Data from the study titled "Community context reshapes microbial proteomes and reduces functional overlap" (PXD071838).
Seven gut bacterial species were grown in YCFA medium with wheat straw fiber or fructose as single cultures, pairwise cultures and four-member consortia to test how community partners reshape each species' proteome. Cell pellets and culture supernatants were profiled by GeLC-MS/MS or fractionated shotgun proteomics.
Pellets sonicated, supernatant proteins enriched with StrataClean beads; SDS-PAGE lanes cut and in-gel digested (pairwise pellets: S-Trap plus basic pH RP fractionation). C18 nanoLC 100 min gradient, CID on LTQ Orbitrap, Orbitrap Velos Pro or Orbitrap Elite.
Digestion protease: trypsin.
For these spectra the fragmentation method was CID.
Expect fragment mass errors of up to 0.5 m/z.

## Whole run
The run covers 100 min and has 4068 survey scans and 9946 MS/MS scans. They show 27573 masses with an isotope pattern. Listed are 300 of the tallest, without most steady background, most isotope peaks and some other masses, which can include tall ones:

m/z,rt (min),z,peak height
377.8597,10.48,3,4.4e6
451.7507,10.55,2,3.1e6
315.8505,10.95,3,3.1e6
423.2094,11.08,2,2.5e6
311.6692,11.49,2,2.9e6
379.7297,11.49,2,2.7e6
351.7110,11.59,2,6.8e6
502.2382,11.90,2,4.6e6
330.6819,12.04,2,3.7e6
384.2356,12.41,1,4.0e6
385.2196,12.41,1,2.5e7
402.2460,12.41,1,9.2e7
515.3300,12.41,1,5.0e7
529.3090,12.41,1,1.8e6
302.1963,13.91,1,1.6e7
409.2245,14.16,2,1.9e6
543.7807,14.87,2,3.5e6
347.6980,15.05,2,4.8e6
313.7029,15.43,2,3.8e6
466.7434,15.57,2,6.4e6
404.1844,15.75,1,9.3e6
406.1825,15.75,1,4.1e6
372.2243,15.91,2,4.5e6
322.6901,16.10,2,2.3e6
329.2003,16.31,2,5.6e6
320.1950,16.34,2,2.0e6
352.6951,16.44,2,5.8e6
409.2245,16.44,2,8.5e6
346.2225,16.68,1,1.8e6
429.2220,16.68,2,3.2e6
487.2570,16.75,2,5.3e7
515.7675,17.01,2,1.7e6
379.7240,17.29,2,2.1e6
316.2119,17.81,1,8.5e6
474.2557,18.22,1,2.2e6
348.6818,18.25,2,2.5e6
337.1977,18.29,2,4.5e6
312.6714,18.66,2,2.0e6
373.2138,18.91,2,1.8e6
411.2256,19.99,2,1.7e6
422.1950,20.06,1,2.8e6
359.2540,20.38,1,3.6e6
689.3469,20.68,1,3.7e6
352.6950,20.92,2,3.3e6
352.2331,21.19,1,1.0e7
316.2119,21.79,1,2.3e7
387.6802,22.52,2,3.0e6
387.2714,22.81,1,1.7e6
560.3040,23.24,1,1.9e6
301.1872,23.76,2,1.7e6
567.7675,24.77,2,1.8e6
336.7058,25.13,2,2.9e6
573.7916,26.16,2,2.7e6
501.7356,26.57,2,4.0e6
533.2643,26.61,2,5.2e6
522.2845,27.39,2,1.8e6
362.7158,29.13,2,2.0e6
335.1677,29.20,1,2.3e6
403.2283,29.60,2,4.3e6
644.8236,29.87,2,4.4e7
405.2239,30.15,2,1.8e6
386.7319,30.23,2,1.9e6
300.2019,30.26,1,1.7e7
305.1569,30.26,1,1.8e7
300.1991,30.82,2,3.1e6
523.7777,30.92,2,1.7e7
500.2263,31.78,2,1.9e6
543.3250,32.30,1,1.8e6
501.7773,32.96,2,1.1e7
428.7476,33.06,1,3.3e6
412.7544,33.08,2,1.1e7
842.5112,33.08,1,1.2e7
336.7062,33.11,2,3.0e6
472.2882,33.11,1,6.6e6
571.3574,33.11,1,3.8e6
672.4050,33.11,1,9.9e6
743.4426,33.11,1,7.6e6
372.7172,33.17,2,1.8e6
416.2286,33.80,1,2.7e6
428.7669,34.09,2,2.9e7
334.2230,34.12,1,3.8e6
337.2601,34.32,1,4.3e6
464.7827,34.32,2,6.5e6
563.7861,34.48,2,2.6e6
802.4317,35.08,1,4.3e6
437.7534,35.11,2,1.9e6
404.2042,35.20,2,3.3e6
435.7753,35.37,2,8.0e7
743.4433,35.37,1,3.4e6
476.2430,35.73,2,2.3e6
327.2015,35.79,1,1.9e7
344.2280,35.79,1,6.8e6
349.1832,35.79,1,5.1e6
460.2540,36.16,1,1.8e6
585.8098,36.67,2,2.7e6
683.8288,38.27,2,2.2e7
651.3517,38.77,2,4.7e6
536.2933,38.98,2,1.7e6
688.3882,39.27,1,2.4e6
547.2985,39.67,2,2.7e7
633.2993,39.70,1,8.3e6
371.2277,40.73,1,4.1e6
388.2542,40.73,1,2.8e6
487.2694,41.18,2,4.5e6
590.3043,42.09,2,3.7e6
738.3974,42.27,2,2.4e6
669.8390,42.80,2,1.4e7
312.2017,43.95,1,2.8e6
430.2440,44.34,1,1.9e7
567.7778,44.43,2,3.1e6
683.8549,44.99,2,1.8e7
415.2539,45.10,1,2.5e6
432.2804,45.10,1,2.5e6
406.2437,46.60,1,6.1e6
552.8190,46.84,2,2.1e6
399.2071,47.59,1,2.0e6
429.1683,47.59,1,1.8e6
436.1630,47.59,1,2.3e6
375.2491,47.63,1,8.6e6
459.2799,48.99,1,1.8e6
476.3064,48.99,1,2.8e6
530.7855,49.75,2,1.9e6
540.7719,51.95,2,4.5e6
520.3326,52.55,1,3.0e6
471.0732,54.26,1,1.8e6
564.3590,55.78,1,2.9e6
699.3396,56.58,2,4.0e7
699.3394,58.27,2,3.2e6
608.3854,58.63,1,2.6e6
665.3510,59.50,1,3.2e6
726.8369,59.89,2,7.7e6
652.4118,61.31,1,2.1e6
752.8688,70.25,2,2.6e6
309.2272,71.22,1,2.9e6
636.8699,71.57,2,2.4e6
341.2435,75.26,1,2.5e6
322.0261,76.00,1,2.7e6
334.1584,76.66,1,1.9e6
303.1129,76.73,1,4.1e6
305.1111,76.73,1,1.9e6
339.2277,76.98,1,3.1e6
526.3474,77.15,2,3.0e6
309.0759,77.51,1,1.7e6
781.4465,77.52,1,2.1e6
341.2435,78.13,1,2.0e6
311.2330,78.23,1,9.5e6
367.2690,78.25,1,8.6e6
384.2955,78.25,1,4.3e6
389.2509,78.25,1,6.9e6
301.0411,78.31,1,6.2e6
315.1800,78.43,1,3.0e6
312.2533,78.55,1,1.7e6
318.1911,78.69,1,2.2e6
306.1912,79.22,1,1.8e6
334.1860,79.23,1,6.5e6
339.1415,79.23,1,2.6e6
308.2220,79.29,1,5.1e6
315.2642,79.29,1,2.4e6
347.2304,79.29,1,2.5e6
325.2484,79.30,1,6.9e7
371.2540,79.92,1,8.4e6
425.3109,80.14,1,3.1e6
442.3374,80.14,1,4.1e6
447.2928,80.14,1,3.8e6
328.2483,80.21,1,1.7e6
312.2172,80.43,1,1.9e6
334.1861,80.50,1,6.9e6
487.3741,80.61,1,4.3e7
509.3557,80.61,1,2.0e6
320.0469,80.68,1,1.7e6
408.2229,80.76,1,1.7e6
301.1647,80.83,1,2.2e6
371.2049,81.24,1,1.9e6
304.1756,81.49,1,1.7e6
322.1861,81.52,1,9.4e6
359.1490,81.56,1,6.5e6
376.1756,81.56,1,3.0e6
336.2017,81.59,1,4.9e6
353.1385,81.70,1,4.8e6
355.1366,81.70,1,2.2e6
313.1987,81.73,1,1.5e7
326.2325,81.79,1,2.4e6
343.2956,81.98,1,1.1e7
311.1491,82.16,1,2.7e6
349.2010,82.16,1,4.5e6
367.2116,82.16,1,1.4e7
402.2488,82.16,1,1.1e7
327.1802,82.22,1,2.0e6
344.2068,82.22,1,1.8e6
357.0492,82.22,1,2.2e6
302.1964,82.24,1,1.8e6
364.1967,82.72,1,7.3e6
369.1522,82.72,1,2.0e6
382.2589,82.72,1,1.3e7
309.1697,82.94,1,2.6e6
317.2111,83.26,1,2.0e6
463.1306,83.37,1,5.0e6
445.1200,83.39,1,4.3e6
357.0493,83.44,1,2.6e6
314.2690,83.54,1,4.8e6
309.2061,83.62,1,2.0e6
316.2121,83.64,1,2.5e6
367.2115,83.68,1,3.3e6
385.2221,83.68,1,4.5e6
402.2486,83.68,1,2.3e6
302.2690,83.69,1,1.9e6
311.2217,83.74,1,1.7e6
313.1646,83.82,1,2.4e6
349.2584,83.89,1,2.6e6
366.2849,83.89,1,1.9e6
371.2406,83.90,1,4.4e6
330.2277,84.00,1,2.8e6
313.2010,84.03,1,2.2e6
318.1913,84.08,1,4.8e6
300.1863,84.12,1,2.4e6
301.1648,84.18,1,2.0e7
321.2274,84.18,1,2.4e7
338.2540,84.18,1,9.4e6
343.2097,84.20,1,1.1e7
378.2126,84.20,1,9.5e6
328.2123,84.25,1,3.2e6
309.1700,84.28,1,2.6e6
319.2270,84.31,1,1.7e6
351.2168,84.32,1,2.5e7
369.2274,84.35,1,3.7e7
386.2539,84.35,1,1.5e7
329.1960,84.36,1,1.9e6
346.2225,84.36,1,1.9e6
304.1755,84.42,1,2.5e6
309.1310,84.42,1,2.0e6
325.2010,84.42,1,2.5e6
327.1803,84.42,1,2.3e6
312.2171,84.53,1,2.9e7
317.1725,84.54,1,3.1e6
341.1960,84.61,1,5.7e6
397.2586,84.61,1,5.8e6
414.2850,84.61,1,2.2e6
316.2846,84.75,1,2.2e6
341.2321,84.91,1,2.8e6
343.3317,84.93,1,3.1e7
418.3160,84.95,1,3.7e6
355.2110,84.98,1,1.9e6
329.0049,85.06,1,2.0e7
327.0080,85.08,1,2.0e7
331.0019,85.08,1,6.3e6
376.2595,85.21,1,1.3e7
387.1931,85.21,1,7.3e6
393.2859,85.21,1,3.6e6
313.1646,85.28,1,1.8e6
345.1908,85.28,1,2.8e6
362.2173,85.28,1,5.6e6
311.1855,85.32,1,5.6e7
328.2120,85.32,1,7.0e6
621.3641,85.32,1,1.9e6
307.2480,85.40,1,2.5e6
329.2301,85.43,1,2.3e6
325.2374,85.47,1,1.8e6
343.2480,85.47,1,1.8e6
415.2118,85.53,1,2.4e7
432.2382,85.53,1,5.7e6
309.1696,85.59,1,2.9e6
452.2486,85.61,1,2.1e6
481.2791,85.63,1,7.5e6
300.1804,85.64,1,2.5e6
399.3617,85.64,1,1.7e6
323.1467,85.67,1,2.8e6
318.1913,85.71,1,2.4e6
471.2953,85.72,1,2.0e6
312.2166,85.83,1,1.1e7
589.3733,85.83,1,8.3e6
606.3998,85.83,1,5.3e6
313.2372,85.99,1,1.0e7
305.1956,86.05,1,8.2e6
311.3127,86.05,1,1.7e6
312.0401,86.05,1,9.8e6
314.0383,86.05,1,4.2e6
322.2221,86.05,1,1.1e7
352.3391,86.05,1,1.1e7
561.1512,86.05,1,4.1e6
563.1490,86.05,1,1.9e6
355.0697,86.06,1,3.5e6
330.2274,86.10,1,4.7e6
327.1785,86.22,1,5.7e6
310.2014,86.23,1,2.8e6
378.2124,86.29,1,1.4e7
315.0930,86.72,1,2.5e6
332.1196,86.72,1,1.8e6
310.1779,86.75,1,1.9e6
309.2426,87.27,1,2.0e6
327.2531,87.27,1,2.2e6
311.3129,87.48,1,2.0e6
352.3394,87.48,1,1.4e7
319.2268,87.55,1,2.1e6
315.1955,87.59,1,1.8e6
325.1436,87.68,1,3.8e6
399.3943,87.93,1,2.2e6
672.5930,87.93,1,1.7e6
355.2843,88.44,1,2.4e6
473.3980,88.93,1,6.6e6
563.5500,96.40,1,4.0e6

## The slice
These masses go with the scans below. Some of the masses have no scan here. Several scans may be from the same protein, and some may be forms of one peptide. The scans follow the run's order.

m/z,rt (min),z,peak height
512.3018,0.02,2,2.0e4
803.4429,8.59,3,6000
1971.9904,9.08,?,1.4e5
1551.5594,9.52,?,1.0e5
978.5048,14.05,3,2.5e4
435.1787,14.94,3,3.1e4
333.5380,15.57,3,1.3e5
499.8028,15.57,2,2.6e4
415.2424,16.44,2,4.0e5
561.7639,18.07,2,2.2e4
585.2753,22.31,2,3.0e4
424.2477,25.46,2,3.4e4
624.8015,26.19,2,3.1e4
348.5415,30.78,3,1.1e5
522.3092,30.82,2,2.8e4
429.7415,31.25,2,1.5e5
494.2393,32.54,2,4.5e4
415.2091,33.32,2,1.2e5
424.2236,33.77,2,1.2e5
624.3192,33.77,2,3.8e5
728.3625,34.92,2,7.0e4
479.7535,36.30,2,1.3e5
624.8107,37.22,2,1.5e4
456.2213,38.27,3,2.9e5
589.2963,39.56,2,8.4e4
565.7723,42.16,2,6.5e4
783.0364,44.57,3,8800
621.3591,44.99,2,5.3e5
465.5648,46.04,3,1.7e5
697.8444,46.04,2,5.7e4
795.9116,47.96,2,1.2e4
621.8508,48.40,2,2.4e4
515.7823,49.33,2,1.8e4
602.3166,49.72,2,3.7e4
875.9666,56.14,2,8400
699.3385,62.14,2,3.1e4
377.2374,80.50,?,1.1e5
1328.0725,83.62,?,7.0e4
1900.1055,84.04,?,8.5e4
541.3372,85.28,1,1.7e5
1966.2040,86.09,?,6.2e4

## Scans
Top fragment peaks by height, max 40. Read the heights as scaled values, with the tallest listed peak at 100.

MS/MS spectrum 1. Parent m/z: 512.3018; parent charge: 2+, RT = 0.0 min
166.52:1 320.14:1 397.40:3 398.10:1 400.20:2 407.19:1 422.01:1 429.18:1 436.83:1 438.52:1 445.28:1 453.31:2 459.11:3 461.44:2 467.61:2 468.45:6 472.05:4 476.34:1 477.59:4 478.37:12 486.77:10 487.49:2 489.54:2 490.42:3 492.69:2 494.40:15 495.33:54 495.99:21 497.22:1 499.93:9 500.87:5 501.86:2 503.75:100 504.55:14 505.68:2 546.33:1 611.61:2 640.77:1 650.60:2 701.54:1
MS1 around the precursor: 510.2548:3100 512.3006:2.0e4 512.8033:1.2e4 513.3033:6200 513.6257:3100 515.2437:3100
Sequences that fit: unassigned

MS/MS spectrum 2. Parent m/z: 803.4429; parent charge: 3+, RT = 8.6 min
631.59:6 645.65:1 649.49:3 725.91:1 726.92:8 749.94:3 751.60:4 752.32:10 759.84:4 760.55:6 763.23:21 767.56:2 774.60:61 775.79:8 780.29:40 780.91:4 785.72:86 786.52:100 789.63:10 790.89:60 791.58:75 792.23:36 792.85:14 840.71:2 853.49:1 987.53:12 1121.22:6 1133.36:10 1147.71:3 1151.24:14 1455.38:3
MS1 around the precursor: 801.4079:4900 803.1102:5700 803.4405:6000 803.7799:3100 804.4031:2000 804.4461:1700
Sequences that fit: no reliable match

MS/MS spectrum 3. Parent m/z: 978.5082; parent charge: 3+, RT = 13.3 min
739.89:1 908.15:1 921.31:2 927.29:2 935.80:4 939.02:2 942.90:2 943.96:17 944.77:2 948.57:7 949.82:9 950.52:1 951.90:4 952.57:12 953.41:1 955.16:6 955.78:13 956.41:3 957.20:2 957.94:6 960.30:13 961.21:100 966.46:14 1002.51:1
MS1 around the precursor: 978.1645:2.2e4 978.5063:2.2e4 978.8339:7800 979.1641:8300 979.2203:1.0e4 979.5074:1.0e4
Sequences that fit: no reliable match

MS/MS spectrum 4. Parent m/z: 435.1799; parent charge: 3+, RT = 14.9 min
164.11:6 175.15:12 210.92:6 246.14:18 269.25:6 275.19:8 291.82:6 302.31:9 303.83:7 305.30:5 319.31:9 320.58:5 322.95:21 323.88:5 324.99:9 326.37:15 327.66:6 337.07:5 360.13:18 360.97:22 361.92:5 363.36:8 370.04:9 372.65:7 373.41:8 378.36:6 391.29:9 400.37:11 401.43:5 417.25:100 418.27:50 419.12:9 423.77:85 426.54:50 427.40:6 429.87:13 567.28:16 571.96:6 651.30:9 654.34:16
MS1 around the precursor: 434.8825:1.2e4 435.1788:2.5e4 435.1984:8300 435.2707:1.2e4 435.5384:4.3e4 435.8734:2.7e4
Sequences that fit: no peptide assigned

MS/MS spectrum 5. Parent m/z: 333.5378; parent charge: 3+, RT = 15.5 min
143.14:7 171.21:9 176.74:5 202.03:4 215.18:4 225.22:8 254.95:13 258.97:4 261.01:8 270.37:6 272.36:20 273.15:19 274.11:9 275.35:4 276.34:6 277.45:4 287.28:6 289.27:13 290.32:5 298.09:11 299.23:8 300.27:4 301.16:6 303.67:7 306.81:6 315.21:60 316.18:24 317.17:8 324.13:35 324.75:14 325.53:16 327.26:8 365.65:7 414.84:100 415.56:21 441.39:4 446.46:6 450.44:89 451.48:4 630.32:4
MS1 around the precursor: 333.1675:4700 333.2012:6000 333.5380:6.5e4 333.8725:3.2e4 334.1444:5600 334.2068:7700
Sequences that fit: {"VAVVTKEPR": "fairly high"}
Protein: Phosphoribosylformylglycinamidine synthase (SAMN02745229_03150, A0A1M6BFQ8, Butyrivibrio fibrisolvens)
Annotated peaks: 414.84 -> y7++ | 450.44 -> y8++ | 272.36 -> y2 | 171.21 -> b2 | 143.14 -> a2 | 270.37 -> b3 | 630.32 -> y5

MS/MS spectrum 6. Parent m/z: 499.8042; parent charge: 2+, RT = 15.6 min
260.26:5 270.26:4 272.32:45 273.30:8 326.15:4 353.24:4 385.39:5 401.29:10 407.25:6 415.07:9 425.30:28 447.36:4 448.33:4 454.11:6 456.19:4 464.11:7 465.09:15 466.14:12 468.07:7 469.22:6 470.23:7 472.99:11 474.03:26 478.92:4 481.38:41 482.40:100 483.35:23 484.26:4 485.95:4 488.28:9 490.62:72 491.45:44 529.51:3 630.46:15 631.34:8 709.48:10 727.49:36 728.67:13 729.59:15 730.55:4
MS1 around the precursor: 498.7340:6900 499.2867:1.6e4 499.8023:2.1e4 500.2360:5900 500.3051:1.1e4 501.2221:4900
The same neutral mass as scan 5, at another charge and at about the same time. The peaks in common include that scan's b3, y2, y5 and y7++.
Sequences that fit: {"VAVVTKEPR": "high"}
Protein: Phosphoribosylformylglycinamidine synthase (SAMN02745229_03150, A0A1M6BFQ8, Butyrivibrio fibrisolvens)
Annotated peaks: 490.62 -> precursor-H2O++ | 272.32 -> y2 | 727.49 -> b7 | 630.46 -> y5 | 729.59 -> y6 | 728.67 -> b7 isotope | 709.48 -> b7-H2O | 401.29 -> y3 | 415.07 -> y7++ | 631.34 -> y5 isotope | 470.23 -> b5 | 270.26 -> b3 | 730.55 -> y6 isotope | 529.51 -> y4

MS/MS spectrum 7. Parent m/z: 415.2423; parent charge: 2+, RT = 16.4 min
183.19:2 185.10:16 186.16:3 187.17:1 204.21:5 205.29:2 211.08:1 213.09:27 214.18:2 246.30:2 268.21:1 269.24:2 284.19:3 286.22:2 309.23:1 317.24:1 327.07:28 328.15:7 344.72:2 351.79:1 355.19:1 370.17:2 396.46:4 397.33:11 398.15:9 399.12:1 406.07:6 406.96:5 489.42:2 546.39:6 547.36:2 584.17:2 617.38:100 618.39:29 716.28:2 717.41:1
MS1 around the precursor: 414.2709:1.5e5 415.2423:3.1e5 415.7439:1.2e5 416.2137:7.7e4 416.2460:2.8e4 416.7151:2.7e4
Sequences that fit: {"IVAGGGEVK": "high"}
Protein: Phosphoribosylformylglycinamidine synthase (SAMN02745229_03150, A0A1M6BFQ8, Butyrivibrio fibrisolvens)
Annotated peaks: 617.38 -> y7 | 618.39 -> y7 isotope | 213.09 -> b2 | 185.10 -> a2 | 546.39 -> y6 | 284.19 -> b3 | 489.42 -> y5 | 370.17 -> a5 | 246.30 -> y2 | 584.17 -> b7 | 547.36 -> y6 isotope

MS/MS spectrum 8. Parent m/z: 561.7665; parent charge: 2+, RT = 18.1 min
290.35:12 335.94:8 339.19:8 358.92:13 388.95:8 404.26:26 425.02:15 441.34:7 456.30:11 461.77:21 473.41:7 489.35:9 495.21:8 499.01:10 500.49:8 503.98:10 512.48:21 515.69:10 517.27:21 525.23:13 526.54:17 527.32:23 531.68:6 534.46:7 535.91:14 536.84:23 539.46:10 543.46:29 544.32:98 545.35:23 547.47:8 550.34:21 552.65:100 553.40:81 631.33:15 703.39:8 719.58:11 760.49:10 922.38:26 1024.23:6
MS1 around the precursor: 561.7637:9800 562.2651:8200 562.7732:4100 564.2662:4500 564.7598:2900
Sequences that fit: unassigned

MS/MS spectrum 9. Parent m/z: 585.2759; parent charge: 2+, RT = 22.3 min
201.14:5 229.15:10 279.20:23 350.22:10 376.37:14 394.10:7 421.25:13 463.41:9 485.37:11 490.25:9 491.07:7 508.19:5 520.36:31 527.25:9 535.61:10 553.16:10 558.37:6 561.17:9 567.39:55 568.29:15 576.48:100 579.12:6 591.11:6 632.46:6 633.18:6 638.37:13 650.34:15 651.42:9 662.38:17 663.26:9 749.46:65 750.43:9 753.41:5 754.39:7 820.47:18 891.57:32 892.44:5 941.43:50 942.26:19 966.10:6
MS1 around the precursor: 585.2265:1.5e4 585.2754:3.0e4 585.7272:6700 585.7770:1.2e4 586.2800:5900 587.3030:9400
Sequences that fit: {"YDAASAAGGATSK": "high"}
Protein: Uncharacterized protein (SAMN02745229_03674, A0A1M6E648, Butyrivibrio fibrisolvens)
Annotated peaks: 576.48 -> precursor-H2O++ | 749.46 -> y9 | 891.57 -> y11 | 520.36 -> y6 | 279.20 -> b2 | 820.47 -> y10 | 662.38 -> y8 | 650.34 -> b7 | 421.25 -> b4 | 350.22 -> b3 | 490.25 -> b5-H2O | 750.43 -> y9 isotope | 663.26 -> y8 isotope | 651.42 -> b7 isotope | 463.41 -> y5 | 632.46 -> b7-H2O | 892.44 -> y11 isotope | 508.19 -> b5

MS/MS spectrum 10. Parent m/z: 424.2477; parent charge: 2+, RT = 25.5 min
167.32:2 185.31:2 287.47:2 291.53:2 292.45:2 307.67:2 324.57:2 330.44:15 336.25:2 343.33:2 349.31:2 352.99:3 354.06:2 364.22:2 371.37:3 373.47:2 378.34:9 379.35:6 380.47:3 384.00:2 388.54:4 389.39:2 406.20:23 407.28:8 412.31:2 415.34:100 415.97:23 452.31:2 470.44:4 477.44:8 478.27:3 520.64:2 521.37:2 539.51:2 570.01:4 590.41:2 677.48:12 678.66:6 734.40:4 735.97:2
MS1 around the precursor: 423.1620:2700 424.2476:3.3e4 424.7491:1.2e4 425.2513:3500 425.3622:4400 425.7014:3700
Sequences that fit: {"LGSLVSSGK": "high"}
Protein: Threonine dehydrogenase (SAMN02745229_01449, A0A1M5YFM8, Butyrivibrio fibrisolvens)
Annotated peaks: 415.34 -> precursor-H2O++ | 330.44 -> y7-H2O++ | 677.48 -> y7 | 378.34 -> y4 | 477.44 -> y5 | 678.66 -> y7 isotope | 470.44 -> b5 | 371.37 -> b4 | 478.27 -> y5 isotope | 343.33 -> a4 | 539.51 -> b6-H2O

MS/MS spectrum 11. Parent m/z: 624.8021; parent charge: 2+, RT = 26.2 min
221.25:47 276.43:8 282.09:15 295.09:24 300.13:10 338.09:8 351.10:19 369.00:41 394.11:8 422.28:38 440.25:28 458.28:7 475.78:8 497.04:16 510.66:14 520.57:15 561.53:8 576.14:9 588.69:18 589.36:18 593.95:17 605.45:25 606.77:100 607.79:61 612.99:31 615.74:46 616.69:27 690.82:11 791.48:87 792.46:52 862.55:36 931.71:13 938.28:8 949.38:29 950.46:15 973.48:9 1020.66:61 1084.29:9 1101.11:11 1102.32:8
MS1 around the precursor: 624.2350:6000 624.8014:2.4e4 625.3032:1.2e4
Sequences that fit: {"EVASAGETDIEK": "high"}
Protein: DhaL domain-containing protein (SAMN02745229_02239, A0A1M5ZGR2, Butyrivibrio fibrisolvens)
Annotated peaks: 791.48 -> y7 | 1020.66 -> y10 | 792.46 -> y7 isotope | 615.74 -> precursor-H2O++ | 862.55 -> y8 | 440.25 -> b5-H2O | 605.45 -> y5 | 300.13 -> b3 | 973.48 -> b10 | 276.43 -> y2 | 458.28 -> b5

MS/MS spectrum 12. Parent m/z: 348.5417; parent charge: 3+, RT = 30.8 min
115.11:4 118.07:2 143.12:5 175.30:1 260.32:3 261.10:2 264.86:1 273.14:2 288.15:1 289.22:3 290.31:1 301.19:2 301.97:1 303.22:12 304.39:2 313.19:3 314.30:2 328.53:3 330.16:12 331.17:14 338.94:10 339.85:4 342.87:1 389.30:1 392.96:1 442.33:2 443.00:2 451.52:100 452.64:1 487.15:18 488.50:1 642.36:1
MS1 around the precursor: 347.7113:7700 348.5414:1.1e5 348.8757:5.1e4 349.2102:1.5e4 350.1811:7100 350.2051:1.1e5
Sequences that fit: {"AAGDKLVELK": "high"}
Protein: Phosphoribosylformylglycinamidine synthase (SAMN02745229_03150, A0A1M6BFQ8, Butyrivibrio fibrisolvens)
Annotated peaks: 451.52 -> y8++ | 487.15 -> y9++ | 143.12 -> b2 | 115.11 -> a2 | 260.32 -> y2 | 328.53 -> b7++

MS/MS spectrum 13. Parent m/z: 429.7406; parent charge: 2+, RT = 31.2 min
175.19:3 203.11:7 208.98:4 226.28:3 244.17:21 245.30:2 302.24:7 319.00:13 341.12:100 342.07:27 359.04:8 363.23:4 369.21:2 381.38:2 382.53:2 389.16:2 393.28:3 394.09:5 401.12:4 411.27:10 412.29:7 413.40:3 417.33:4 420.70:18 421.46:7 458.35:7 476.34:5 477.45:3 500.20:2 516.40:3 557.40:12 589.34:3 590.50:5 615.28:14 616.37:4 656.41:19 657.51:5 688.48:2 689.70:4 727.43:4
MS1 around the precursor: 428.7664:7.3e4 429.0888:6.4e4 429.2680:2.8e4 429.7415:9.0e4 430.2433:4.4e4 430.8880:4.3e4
Sequences that fit: {"MAVVVDPK": "high"}
Protein: Phosphoribosylformylglycinamidine synthase (SAMN02745229_03150, A0A1M6BFQ8, Butyrivibrio fibrisolvens)
Annotated peaks: 341.12 -> y3-H2O | 244.17 -> y2 | 656.41 -> y6 | 420.70 -> precursor-H2O++ | 615.28 -> b6 | 557.40 -> y5 | 458.35 -> y4 | 302.24 -> b3 | 203.11 -> b2 | 657.51 -> y6 isotope | 727.43 -> y7 | 616.37 -> b6 isotope | 401.12 -> b4 | 175.19 -> a2 | 500.20 -> b5

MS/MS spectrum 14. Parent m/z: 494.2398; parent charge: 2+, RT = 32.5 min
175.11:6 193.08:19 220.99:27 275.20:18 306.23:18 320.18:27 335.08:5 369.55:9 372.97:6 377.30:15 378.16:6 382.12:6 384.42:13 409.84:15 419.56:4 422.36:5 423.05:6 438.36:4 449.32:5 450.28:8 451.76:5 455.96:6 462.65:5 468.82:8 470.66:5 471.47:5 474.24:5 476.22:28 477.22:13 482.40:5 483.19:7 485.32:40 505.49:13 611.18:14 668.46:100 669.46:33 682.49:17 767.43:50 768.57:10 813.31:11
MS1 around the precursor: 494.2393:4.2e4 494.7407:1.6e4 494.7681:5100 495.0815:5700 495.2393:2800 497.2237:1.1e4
Sequences that fit: {"GYVYQAMR": "high"}
Protein: Phosphoribosylformylglycinamidine synthase (SAMN02745229_03150, A0A1M6BFQ8, Butyrivibrio fibrisolvens)
Annotated peaks: 668.46 -> y5 | 767.43 -> y6 | 485.32 -> precursor-H2O++ | 669.46 -> y5 isotope | 320.18 -> b3 | 220.99 -> b2 | 193.08 -> a2 | 306.23 -> y2 | 682.49 -> b6 | 377.30 -> y3 | 611.18 -> b5 | 384.42 -> y6++ | 505.49 -> y4 | 813.31 -> b7 | 768.57 -> y6 isotope | 483.19 -> b4 | 175.11 -> y1

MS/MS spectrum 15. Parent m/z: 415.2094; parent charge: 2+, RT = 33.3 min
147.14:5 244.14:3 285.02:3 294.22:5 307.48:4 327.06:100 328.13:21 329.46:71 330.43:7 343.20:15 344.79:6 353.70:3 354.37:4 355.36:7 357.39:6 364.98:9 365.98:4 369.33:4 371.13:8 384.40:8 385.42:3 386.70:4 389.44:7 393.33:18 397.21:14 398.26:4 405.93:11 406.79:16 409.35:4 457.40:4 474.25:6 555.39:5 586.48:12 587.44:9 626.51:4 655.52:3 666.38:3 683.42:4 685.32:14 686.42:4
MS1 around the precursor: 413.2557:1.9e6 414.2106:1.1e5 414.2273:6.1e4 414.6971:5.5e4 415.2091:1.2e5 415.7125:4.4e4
Sequences that fit: {"SGVEYFK": "high"}
Protein: Phosphoribosylformylglycinamidine synthase (SAMN02745229_03150, A0A1M6BFQ8, Butyrivibrio fibrisolvens)
Annotated peaks: 343.20 -> y5++ | 685.32 -> y5 | 586.48 -> y4 | 147.14 -> y1 | 294.22 -> y2 | 686.42 -> y5 isotope | 683.42 -> b6 | 457.40 -> y3 | 244.14 -> b3

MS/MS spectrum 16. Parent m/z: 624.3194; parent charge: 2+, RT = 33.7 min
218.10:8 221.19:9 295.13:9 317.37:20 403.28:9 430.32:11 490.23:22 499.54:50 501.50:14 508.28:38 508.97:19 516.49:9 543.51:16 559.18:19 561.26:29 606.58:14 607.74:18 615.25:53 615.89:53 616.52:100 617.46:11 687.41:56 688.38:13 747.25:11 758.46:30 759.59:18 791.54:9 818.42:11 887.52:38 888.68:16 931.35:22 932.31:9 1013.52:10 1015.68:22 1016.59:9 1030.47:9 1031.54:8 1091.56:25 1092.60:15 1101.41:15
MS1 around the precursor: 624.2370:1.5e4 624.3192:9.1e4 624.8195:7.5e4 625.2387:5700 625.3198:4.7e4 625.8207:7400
Sequences that fit: {"MTQEAADAIVAK": "high"}
Protein: 3-hydroxybutyryl-CoA dehydrogenase (SAMN02745229_03521, A0A1M6DHA0, Butyrivibrio fibrisolvens)
Annotated peaks: 616.52 -> y6 | 687.41 -> y7 | 615.25 -> precursor-H2O++ | 499.54 -> y10-H2O++ | 887.52 -> y9 | 508.28 -> y10++ | 758.46 -> y8 | 561.26 -> b5 | 931.35 -> b9 | 1015.68 -> y10 | 490.23 -> b4 | 317.37 -> y3 | 759.59 -> y8 isotope | 888.68 -> y9 isotope | 1101.41 -> b11 | 501.50 -> y5 | 688.38 -> y7 isotope | 818.42 -> b8 | 617.46 -> y6 isotope | 747.25 -> b7 | 430.32 -> y4 | 1013.52 -> b10-NH3 | 1030.47 -> b10 | 932.31 -> b9 isotope | 1016.59 -> y10 isotope | 1031.54 -> b10 isotope | 218.10 -> y2

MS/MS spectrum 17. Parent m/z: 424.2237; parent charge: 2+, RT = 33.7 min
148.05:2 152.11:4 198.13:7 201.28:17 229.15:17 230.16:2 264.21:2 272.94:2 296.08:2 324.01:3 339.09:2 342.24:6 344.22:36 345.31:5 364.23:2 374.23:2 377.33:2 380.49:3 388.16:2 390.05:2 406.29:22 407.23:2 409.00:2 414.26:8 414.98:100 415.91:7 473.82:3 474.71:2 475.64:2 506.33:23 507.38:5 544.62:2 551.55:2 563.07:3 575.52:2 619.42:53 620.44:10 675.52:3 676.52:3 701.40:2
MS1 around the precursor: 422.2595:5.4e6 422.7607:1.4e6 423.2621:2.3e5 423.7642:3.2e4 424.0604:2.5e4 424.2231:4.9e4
Sequences that fit: {"DLIEETK": "low"}
Protein: Translation initiation factor IF-2 (infB, A0A1M6CDV7, Butyrivibrio fibrisolvens), if the peptide is right
Annotated peaks: 414.98 -> precursor-H2O++ | 619.42 -> y5 | 506.33 -> y4 | 229.15 -> b2 | 201.28 -> a2 | 620.44 -> y5 isotope | 342.24 -> b3 | 507.38 -> y4 isotope | 701.40 -> b6

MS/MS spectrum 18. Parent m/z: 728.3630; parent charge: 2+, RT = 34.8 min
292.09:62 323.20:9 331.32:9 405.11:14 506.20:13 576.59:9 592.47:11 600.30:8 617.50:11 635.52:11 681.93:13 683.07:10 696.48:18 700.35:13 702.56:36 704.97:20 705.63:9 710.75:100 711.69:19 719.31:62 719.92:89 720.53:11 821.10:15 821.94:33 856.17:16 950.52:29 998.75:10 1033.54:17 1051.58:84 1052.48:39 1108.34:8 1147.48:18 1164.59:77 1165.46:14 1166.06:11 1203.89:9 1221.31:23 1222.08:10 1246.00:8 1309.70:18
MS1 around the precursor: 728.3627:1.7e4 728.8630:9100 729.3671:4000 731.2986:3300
Sequences that fit: {"YQLTETQNM(+15.99)IAK": "high"}
Protein: Phosphoribosylformylglycinamidine synthase (SAMN02745229_03150, A0A1M6BFQ8, Butyrivibrio fibrisolvens)
Annotated peaks: 1051.58 -> y9 | 1164.59 -> y10 | 292.09 -> b2 | 719.31 -> precursor-H2O++ | 1052.48 -> y9 isotope | 950.52 -> y8 | 1147.48 -> y10-NH3 | 1309.70 -> b11 | 1033.54 -> y9-H2O | 1165.46 -> y10 isotope | 405.11 -> b3 | 506.20 -> b4 | 592.47 -> y5 | 635.52 -> b5 | 331.32 -> y3 | 1108.34 -> b9-NH3

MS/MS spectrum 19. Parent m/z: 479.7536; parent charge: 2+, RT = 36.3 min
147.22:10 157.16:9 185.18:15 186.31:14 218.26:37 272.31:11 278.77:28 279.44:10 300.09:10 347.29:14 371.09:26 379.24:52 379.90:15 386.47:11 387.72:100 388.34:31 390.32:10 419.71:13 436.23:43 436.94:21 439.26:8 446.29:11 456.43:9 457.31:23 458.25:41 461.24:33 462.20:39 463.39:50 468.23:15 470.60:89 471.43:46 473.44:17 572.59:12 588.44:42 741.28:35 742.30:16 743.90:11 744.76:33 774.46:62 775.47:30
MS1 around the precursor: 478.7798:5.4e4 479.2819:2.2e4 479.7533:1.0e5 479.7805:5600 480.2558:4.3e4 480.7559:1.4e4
Sequences that fit: {"SPWLQEAK": "high"}
Protein: Phosphoribosylformylglycinamidine synthase (SAMN02745229_03150, A0A1M6BFQ8, Butyrivibrio fibrisolvens)
Annotated peaks: 387.72 -> y6++ | 470.60 -> precursor-H2O++ | 774.46 -> y6 | 436.23 -> y7++ | 588.44 -> y5 | 218.26 -> y2 | 741.28 -> b6 | 775.47 -> y6 isotope | 371.09 -> b3 | 457.31 -> y4-H2O | 742.30 -> b6 isotope | 185.18 -> b2 | 347.29 -> y3 | 147.22 -> y1 | 157.16 -> a2

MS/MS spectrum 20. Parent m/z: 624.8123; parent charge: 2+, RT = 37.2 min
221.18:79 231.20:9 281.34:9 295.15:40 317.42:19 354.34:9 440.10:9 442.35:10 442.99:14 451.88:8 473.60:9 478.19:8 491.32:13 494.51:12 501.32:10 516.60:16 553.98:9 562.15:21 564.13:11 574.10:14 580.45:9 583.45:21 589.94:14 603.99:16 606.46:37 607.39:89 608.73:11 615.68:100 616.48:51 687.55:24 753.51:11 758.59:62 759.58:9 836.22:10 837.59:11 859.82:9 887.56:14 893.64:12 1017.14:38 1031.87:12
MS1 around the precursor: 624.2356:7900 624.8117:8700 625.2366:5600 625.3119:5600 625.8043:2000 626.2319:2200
Relative to scan 16, this peptide measures about 0.99 Da heavier. Recurring here: scan 16's y3, y5, y6, y7, y8 and y9.
Sequences that fit: {"MTQ(+0.98)EAADAIVAK": "fairly high"}
Protein: 3-hydroxybutyryl-CoA dehydrogenase (SAMN02745229_03521, A0A1M6DHA0, Butyrivibrio fibrisolvens)
Annotated peaks: 615.68 -> precursor-H2O++ | 758.59 -> y8 | 616.48 -> y6 | 687.55 -> y7 | 317.42 -> y3 | 887.56 -> y9 | 491.32 -> b4 | 501.32 -> y5 | 759.58 -> y8 isotope

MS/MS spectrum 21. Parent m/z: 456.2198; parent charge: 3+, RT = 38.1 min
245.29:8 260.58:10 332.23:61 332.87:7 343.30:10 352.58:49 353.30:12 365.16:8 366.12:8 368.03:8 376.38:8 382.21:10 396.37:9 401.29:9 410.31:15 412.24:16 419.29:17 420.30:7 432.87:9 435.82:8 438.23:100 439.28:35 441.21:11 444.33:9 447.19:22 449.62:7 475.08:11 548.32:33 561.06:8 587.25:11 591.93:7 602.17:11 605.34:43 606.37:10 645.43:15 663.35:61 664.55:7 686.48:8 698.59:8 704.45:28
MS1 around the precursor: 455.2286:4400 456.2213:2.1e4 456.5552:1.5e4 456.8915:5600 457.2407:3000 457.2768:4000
Sequences that fit: {"PFGVFGEGEGNTR": "very low"}
Annotated peaks: 605.34 -> b6 | 548.32 -> b5 | 447.19 -> y4 | 410.31 -> y8++ | 606.37 -> b6 isotope | 396.37 -> b8++ | 401.29 -> b4 | 368.03 -> b7++ | 245.29 -> b2

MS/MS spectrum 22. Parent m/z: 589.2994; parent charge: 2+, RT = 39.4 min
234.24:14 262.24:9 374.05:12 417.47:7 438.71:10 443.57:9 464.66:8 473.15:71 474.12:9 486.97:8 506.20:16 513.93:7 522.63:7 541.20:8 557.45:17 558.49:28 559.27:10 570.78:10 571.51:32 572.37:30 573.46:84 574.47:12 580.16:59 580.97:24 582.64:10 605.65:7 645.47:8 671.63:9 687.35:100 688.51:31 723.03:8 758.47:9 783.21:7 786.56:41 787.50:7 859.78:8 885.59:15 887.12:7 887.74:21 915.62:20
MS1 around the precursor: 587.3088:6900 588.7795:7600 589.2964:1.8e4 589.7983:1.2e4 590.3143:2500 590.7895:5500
Sequences that fit: {"EYVVNPVDSR": "fairly high"}
Protein: Phosphoribosylformylglycinamidine synthase (SAMN02745229_03150, A0A1M6BFQ8, Butyrivibrio fibrisolvens)
Annotated peaks: 687.35 -> y6 | 573.46 -> y5 | 473.15 -> b4-H2O | 580.16 -> precursor-H2O++ | 786.56 -> y7 | 688.51 -> y6 isotope | 885.59 -> y8 | 574.47 -> y5 isotope | 262.24 -> y2 | 474.12 -> b4-H2O isotope | 443.57 -> y8++ | 787.50 -> y7 isotope

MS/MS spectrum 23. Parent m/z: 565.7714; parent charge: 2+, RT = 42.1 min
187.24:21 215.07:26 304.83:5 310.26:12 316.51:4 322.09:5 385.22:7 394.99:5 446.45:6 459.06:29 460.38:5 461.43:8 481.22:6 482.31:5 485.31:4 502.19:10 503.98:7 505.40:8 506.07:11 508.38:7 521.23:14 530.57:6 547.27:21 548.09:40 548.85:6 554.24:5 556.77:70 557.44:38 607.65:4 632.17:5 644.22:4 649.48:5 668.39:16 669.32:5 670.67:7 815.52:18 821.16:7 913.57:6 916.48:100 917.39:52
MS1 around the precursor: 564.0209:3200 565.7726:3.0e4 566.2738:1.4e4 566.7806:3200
Sequences that fit: {"TITFGEGDYK": "high"}
Protein: Phosphoribosylformylglycinamidine synthase (SAMN02745229_03150, A0A1M6BFQ8, Butyrivibrio fibrisolvens)
Annotated peaks: 916.48 -> y8 | 556.77 -> precursor-H2O++ | 917.39 -> y8 isotope | 459.06 -> y8++ | 215.07 -> b2 | 187.24 -> a2 | 815.52 -> y7 | 668.39 -> y6 | 310.26 -> y2 | 502.19 -> b5-H2O | 669.32 -> y6 isotope | 649.48 -> b6

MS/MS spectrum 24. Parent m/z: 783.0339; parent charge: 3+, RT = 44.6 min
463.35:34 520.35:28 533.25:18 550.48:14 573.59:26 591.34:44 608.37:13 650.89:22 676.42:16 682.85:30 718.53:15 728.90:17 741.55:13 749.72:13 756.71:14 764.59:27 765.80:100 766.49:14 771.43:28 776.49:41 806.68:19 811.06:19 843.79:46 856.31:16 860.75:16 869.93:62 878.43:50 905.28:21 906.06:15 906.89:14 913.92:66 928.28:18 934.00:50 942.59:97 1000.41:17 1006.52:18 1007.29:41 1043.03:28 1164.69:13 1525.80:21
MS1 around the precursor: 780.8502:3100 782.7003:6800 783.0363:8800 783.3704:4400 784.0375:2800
Sequences that fit: {"DFGIANTNSEKYDAASAAGGATSK via the M+1 peak": "very low", "DFGIANTN(+0.98)SEKYDAASAAGGATSK": "very low", "DFGIAN(+0.98)TNSEKYDAASAAGGATSK": "very low"}
Either deamidation, or the instrument picked a heavier isotope.
Protein: Uncharacterized protein (SAMN02745229_03674, A0A1M6E648, Butyrivibrio fibrisolvens), if the peptide is right
Annotated peaks under the best match: 942.59 -> b19++ | 913.92 -> b18++ | 878.43 -> b17++ | 591.34 -> y7 | 463.35 -> y5 | 520.35 -> y6 | 1006.52 -> y12 or b21++ | 676.42 -> y21+++

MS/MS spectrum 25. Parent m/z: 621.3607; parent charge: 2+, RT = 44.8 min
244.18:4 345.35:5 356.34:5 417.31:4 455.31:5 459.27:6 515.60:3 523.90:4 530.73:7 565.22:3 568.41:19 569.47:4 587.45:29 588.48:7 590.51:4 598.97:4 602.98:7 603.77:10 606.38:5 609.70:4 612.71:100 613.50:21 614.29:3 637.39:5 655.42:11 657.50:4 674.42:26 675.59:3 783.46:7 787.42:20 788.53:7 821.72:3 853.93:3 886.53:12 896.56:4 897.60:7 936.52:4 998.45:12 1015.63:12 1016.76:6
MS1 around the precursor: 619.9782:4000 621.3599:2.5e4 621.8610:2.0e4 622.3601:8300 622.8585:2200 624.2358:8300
Sequences that fit: {"LIEVISGANTPK": "high"}
Protein: 3-hydroxybutyryl-CoA dehydrogenase (SAMN02745229_03521, A0A1M6DHA0, Butyrivibrio fibrisolvens)
Annotated peaks: 612.71 -> precursor-H2O++ | 587.45 -> y6 | 674.42 -> y7 | 787.42 -> y8 | 568.41 -> b5 | 886.53 -> y9 | 1015.63 -> y10 | 998.45 -> b10 | 655.42 -> b6 | 588.48 -> y6 isotope | 897.60 -> b9 | 783.46 -> b8 | 788.53 -> y8 isotope | 1016.76 -> y10 isotope | 459.27 -> y4 | 345.35 -> y3 | 637.39 -> b6-H2O | 455.31 -> b4 | 356.34 -> b3 | 244.18 -> y2 | 675.59 -> y7 isotope

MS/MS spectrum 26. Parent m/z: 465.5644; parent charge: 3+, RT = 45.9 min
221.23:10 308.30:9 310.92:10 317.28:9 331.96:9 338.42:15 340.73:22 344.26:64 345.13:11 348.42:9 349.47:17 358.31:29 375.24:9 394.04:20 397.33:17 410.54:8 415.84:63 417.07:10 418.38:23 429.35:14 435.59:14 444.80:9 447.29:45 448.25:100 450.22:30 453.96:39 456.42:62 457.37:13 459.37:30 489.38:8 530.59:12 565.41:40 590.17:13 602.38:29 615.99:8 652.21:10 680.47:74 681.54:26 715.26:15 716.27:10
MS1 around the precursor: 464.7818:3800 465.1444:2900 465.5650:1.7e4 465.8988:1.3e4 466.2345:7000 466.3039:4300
Sequences that fit: {"DGKDEGLDFTVAK": "fairly high"}
Protein: Pyruvate:ferredoxin oxidoreductase (SAMN02745229_01393, A0A1M5XY24, Butyrivibrio fibrisolvens)
Annotated peaks: 680.47 -> y6 | 415.84 -> b8++ | 565.41 -> y5 | 358.31 -> b7++ | 602.38 -> b6 | 681.54 -> y6 isotope | 418.38 -> y4 | 340.73 -> y6++ | 397.33 -> y7++ | 317.28 -> y3 | 615.99 -> b12-H2O++ | 489.38 -> b9++

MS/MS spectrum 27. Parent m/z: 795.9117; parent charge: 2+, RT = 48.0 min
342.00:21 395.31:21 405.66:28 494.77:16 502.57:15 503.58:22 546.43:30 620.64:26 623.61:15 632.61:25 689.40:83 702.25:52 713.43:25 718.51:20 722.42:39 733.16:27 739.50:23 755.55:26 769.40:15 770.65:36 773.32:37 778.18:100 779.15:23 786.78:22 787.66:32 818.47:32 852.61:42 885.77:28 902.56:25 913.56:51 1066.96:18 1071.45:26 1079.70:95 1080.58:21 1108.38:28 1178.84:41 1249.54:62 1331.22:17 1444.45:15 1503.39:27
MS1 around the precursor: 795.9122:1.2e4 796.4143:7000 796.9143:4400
Sequences that fit: {"GQGVAVNIYGEQDLK": "high"}
Protein: Phosphoribosylformylglycinamidine synthase (SAMN02745229_03150, A0A1M6BFQ8, Butyrivibrio fibrisolvens)
Annotated peaks: 1079.70 -> y9 | 689.40 -> y6 | 1249.54 -> y11 | 852.61 -> y7 | 1178.84 -> y10 | 632.61 -> y5 | 902.56 -> b9 | 739.50 -> b8 | 503.58 -> y4 | 1080.58 -> y9 isotope | 395.31 -> b5-H2O

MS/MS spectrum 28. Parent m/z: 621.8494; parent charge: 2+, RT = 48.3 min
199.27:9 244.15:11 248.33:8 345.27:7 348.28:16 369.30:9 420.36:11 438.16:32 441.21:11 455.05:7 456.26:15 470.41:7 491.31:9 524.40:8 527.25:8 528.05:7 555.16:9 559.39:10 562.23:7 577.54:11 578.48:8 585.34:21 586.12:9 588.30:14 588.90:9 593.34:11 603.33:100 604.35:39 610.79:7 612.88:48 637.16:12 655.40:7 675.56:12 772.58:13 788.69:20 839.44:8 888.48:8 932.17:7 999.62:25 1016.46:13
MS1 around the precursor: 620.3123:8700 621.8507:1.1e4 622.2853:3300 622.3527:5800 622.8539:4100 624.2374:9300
Relative to scan 25, this peptide measures about 0.98 Da heavier. Shared peaks include scan 25's b6, y2 and y3.
Sequences that fit: {"LIEVISGAN(+0.98)TPK": "fairly high"}
Protein: 3-hydroxybutyryl-CoA dehydrogenase (SAMN02745229_03521, A0A1M6DHA0, Butyrivibrio fibrisolvens)
Annotated peaks: 612.88 -> precursor-H2O++ | 999.62 -> b10 | 788.69 -> y8 | 588.30 -> y6 | 1016.46 -> y10 | 675.56 -> y7 | 244.15 -> y2 | 199.27 -> a2 | 345.27 -> y3 | 655.40 -> b6

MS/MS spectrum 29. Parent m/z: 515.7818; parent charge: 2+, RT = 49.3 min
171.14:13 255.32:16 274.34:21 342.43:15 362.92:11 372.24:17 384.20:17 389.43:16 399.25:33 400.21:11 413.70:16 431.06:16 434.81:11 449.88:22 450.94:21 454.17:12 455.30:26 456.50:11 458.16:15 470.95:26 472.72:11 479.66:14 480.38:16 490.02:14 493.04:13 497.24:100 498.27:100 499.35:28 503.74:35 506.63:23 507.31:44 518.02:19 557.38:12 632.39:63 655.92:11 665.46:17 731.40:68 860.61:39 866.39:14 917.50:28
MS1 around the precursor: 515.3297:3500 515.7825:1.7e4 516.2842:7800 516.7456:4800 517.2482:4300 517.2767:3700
Sequences that fit: {"IGEVGWIEK": "high"}
Protein: Threonine dehydrogenase (SAMN02745229_01449, A0A1M5YFM8, Butyrivibrio fibrisolvens)
Annotated peaks: 731.40 -> y6 | 632.39 -> y5 | 860.61 -> y7 | 399.25 -> b4 | 917.50 -> y8 | 372.24 -> y3-NH3 | 866.39 -> b8-H2O | 171.14 -> b2 | 557.38 -> y4-H2O | 400.21 -> b4 isotope

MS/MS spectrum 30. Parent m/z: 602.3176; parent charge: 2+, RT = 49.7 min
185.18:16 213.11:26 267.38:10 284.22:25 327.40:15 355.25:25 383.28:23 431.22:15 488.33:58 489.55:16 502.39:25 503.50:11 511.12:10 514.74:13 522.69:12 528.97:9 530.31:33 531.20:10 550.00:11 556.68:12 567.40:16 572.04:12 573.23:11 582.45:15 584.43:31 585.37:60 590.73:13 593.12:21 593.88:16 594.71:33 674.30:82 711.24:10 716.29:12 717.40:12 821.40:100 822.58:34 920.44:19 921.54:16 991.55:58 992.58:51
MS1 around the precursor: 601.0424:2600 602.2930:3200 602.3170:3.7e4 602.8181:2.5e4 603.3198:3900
Sequences that fit: {"IVAVFADPDEK": "high"}
Protein: Transcription termination/antitermination protein NusA (nusA, A0A1M6CCX3, Butyrivibrio fibrisolvens)
Annotated peaks: 821.40 -> y7 | 674.30 -> y6 | 488.33 -> y4 | 991.55 -> y9 | 822.58 -> y7 isotope | 530.31 -> b5 | 213.11 -> b2 | 502.39 -> a5 | 355.25 -> a4 | 284.22 -> b3 | 383.28 -> b4 | 920.44 -> y8 | 185.18 -> a2 | 716.29 -> b7 | 531.20 -> b5 isotope

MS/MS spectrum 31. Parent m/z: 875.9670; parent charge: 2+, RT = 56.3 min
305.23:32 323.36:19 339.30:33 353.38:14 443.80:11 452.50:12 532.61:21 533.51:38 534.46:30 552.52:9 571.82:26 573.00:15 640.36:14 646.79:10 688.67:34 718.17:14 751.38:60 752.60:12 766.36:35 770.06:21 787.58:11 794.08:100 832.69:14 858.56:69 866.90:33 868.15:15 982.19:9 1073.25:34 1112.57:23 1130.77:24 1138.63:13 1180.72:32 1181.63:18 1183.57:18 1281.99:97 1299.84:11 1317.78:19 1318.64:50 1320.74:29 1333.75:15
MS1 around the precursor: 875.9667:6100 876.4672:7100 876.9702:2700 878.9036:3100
Sequences that fit: {"LVGTVTSENVFAVEGTK": "high"}
Protein: Phosphoribosylformylglycinamidine synthase (SAMN02745229_03150, A0A1M6BFQ8, Butyrivibrio fibrisolvens)
Annotated peaks: 1281.99 -> y12 | 751.38 -> y7 | 533.51 -> y5 | 866.90 -> precursor-H2O++ | 305.23 -> y3 | 1180.72 -> y11 | 1130.77 -> b11-NH3 | 770.06 -> y15++ | 1317.78 -> b13 | 1181.63 -> y11 isotope | 832.69 -> y8-H2O | 353.38 -> b4-H2O | 640.36 -> b7-H2O | 452.50 -> b5-H2O | 787.58 -> b8 | 1299.84 -> b13-H2O

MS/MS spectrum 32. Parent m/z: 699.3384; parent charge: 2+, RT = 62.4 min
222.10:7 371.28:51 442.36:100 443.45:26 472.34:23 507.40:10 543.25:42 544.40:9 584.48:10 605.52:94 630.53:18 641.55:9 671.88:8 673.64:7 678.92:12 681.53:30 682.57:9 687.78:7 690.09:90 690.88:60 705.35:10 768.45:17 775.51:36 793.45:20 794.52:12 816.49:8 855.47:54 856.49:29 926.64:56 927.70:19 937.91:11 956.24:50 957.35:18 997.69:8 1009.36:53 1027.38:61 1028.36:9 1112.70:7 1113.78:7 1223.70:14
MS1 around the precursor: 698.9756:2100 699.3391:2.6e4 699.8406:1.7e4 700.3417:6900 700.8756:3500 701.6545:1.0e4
Sequences that fit: no reliable match

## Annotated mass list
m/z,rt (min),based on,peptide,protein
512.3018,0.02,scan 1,unlabelled,-
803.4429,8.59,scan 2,unlabelled,-
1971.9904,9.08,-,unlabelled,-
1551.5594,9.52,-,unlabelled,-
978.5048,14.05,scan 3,unlabelled,-
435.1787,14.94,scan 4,unlabelled,-
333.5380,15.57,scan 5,VAVVTKEPR,Phosphoribosylformylglycinamidine synthase (A0A1M6BFQ8)
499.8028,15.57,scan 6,VAVVTKEPR,Phosphoribosylformylglycinamidine synthase (A0A1M6BFQ8)
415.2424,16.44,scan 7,IVAGGGEVK,Phosphoribosylformylglycinamidine synthase (A0A1M6BFQ8)
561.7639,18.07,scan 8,unlabelled,-
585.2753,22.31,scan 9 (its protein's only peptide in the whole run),YDAASAAGGATSK,Uncharacterized protein (A0A1M6E648) (rests on one peptide)
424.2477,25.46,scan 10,LGSLVSSGK,Threonine dehydrogenase (A0A1M5YFM8)
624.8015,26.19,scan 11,EVASAGETDIEK,DhaL domain-containing protein (A0A1M5ZGR2)
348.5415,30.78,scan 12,AAGDKLVELK,Phosphoribosylformylglycinamidine synthase (A0A1M6BFQ8)
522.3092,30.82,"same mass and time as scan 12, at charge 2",AAGDKLVELK,Phosphoribosylformylglycinamidine synthase (A0A1M6BFQ8)
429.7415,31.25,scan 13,MAVVVDPK,Phosphoribosylformylglycinamidine synthase (A0A1M6BFQ8)
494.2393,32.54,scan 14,GYVYQAMR,Phosphoribosylformylglycinamidine synthase (A0A1M6BFQ8)
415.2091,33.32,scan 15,SGVEYFK,Phosphoribosylformylglycinamidine synthase (A0A1M6BFQ8)
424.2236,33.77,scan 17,DLIEETK (uncertain),"infB, if the peptide is right"
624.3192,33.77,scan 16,MTQEAADAIVAK,3-hydroxybutyryl-CoA dehydrogenase (A0A1M6DHA0)
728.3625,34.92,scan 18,YQLTETQNM(+15.99)IAK,Phosphoribosylformylglycinamidine synthase (A0A1M6BFQ8)
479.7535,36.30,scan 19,SPWLQEAK,Phosphoribosylformylglycinamidine synthase (A0A1M6BFQ8)
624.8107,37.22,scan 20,MTQ(+0.98)EAADAIVAK,3-hydroxybutyryl-CoA dehydrogenase (A0A1M6DHA0)
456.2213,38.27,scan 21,PFGVFGEGEGNTR (only a guess),-
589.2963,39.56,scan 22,EYVVNPVDSR,Phosphoribosylformylglycinamidine synthase (A0A1M6BFQ8)
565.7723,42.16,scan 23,TITFGEGDYK,Phosphoribosylformylglycinamidine synthase (A0A1M6BFQ8)
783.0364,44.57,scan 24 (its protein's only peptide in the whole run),DFGIANTNSEKYDAASAAGGATSK via the M+1 peak (only a guess),"Uncharacterized protein (A0A1M6E648), if the peptide is right (rests on one peptide)"
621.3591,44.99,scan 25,LIEVISGANTPK,3-hydroxybutyryl-CoA dehydrogenase (A0A1M6DHA0)
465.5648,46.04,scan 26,DGKDEGLDFTVAK,Pyruvate:ferredoxin oxidoreductase (A0A1M5XY24)
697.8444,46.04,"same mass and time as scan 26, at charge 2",DGKDEGLDFTVAK,Pyruvate:ferredoxin oxidoreductase (A0A1M5XY24)
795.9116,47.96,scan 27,GQGVAVNIYGEQDLK,Phosphoribosylformylglycinamidine synthase (A0A1M6BFQ8)
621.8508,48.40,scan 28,LIEVISGAN(+0.98)TPK,3-hydroxybutyryl-CoA dehydrogenase (A0A1M6DHA0)
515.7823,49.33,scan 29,IGEVGWIEK,Threonine dehydrogenase (A0A1M5YFM8)
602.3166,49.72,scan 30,IVAVFADPDEK,nusA
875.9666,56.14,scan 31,LVGTVTSENVFAVEGTK,Phosphoribosylformylglycinamidine synthase (A0A1M6BFQ8)
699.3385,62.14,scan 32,unlabelled,-
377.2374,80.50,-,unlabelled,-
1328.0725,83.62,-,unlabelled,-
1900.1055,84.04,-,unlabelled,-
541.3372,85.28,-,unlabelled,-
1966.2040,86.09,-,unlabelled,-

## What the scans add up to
- Scans 5, 6, 7, 12, 13, 14, 15, 18, 19, 22, 23, 27 and 31: 12 peptides of Phosphoribosylformylglycinamidine synthase (SAMN02745229_03150, A0A1M6BFQ8, Butyrivibrio fibrisolvens). These scans cover residues 135-144, 236-245, 361-368, 560-567, 586-594, 692-703, 745-753, 834-843, 938-954, 1156-1163, 1242-1256 and 1260-1266 of its 1266 residues.
- Scans 10 and 29: 2 peptides of Threonine dehydrogenase (SAMN02745229_01449, A0A1M5YFM8, Butyrivibrio fibrisolvens). These scans cover residues 9-17 and 305-313 of its 355 residues.
- Scans 16, 20, 25 and 28: 2 peptides of 3-hydroxybutyryl-CoA dehydrogenase (SAMN02745229_03521, A0A1M6DHA0, Butyrivibrio fibrisolvens). These scans cover residues 58-69 and 148-159 of its 292 residues.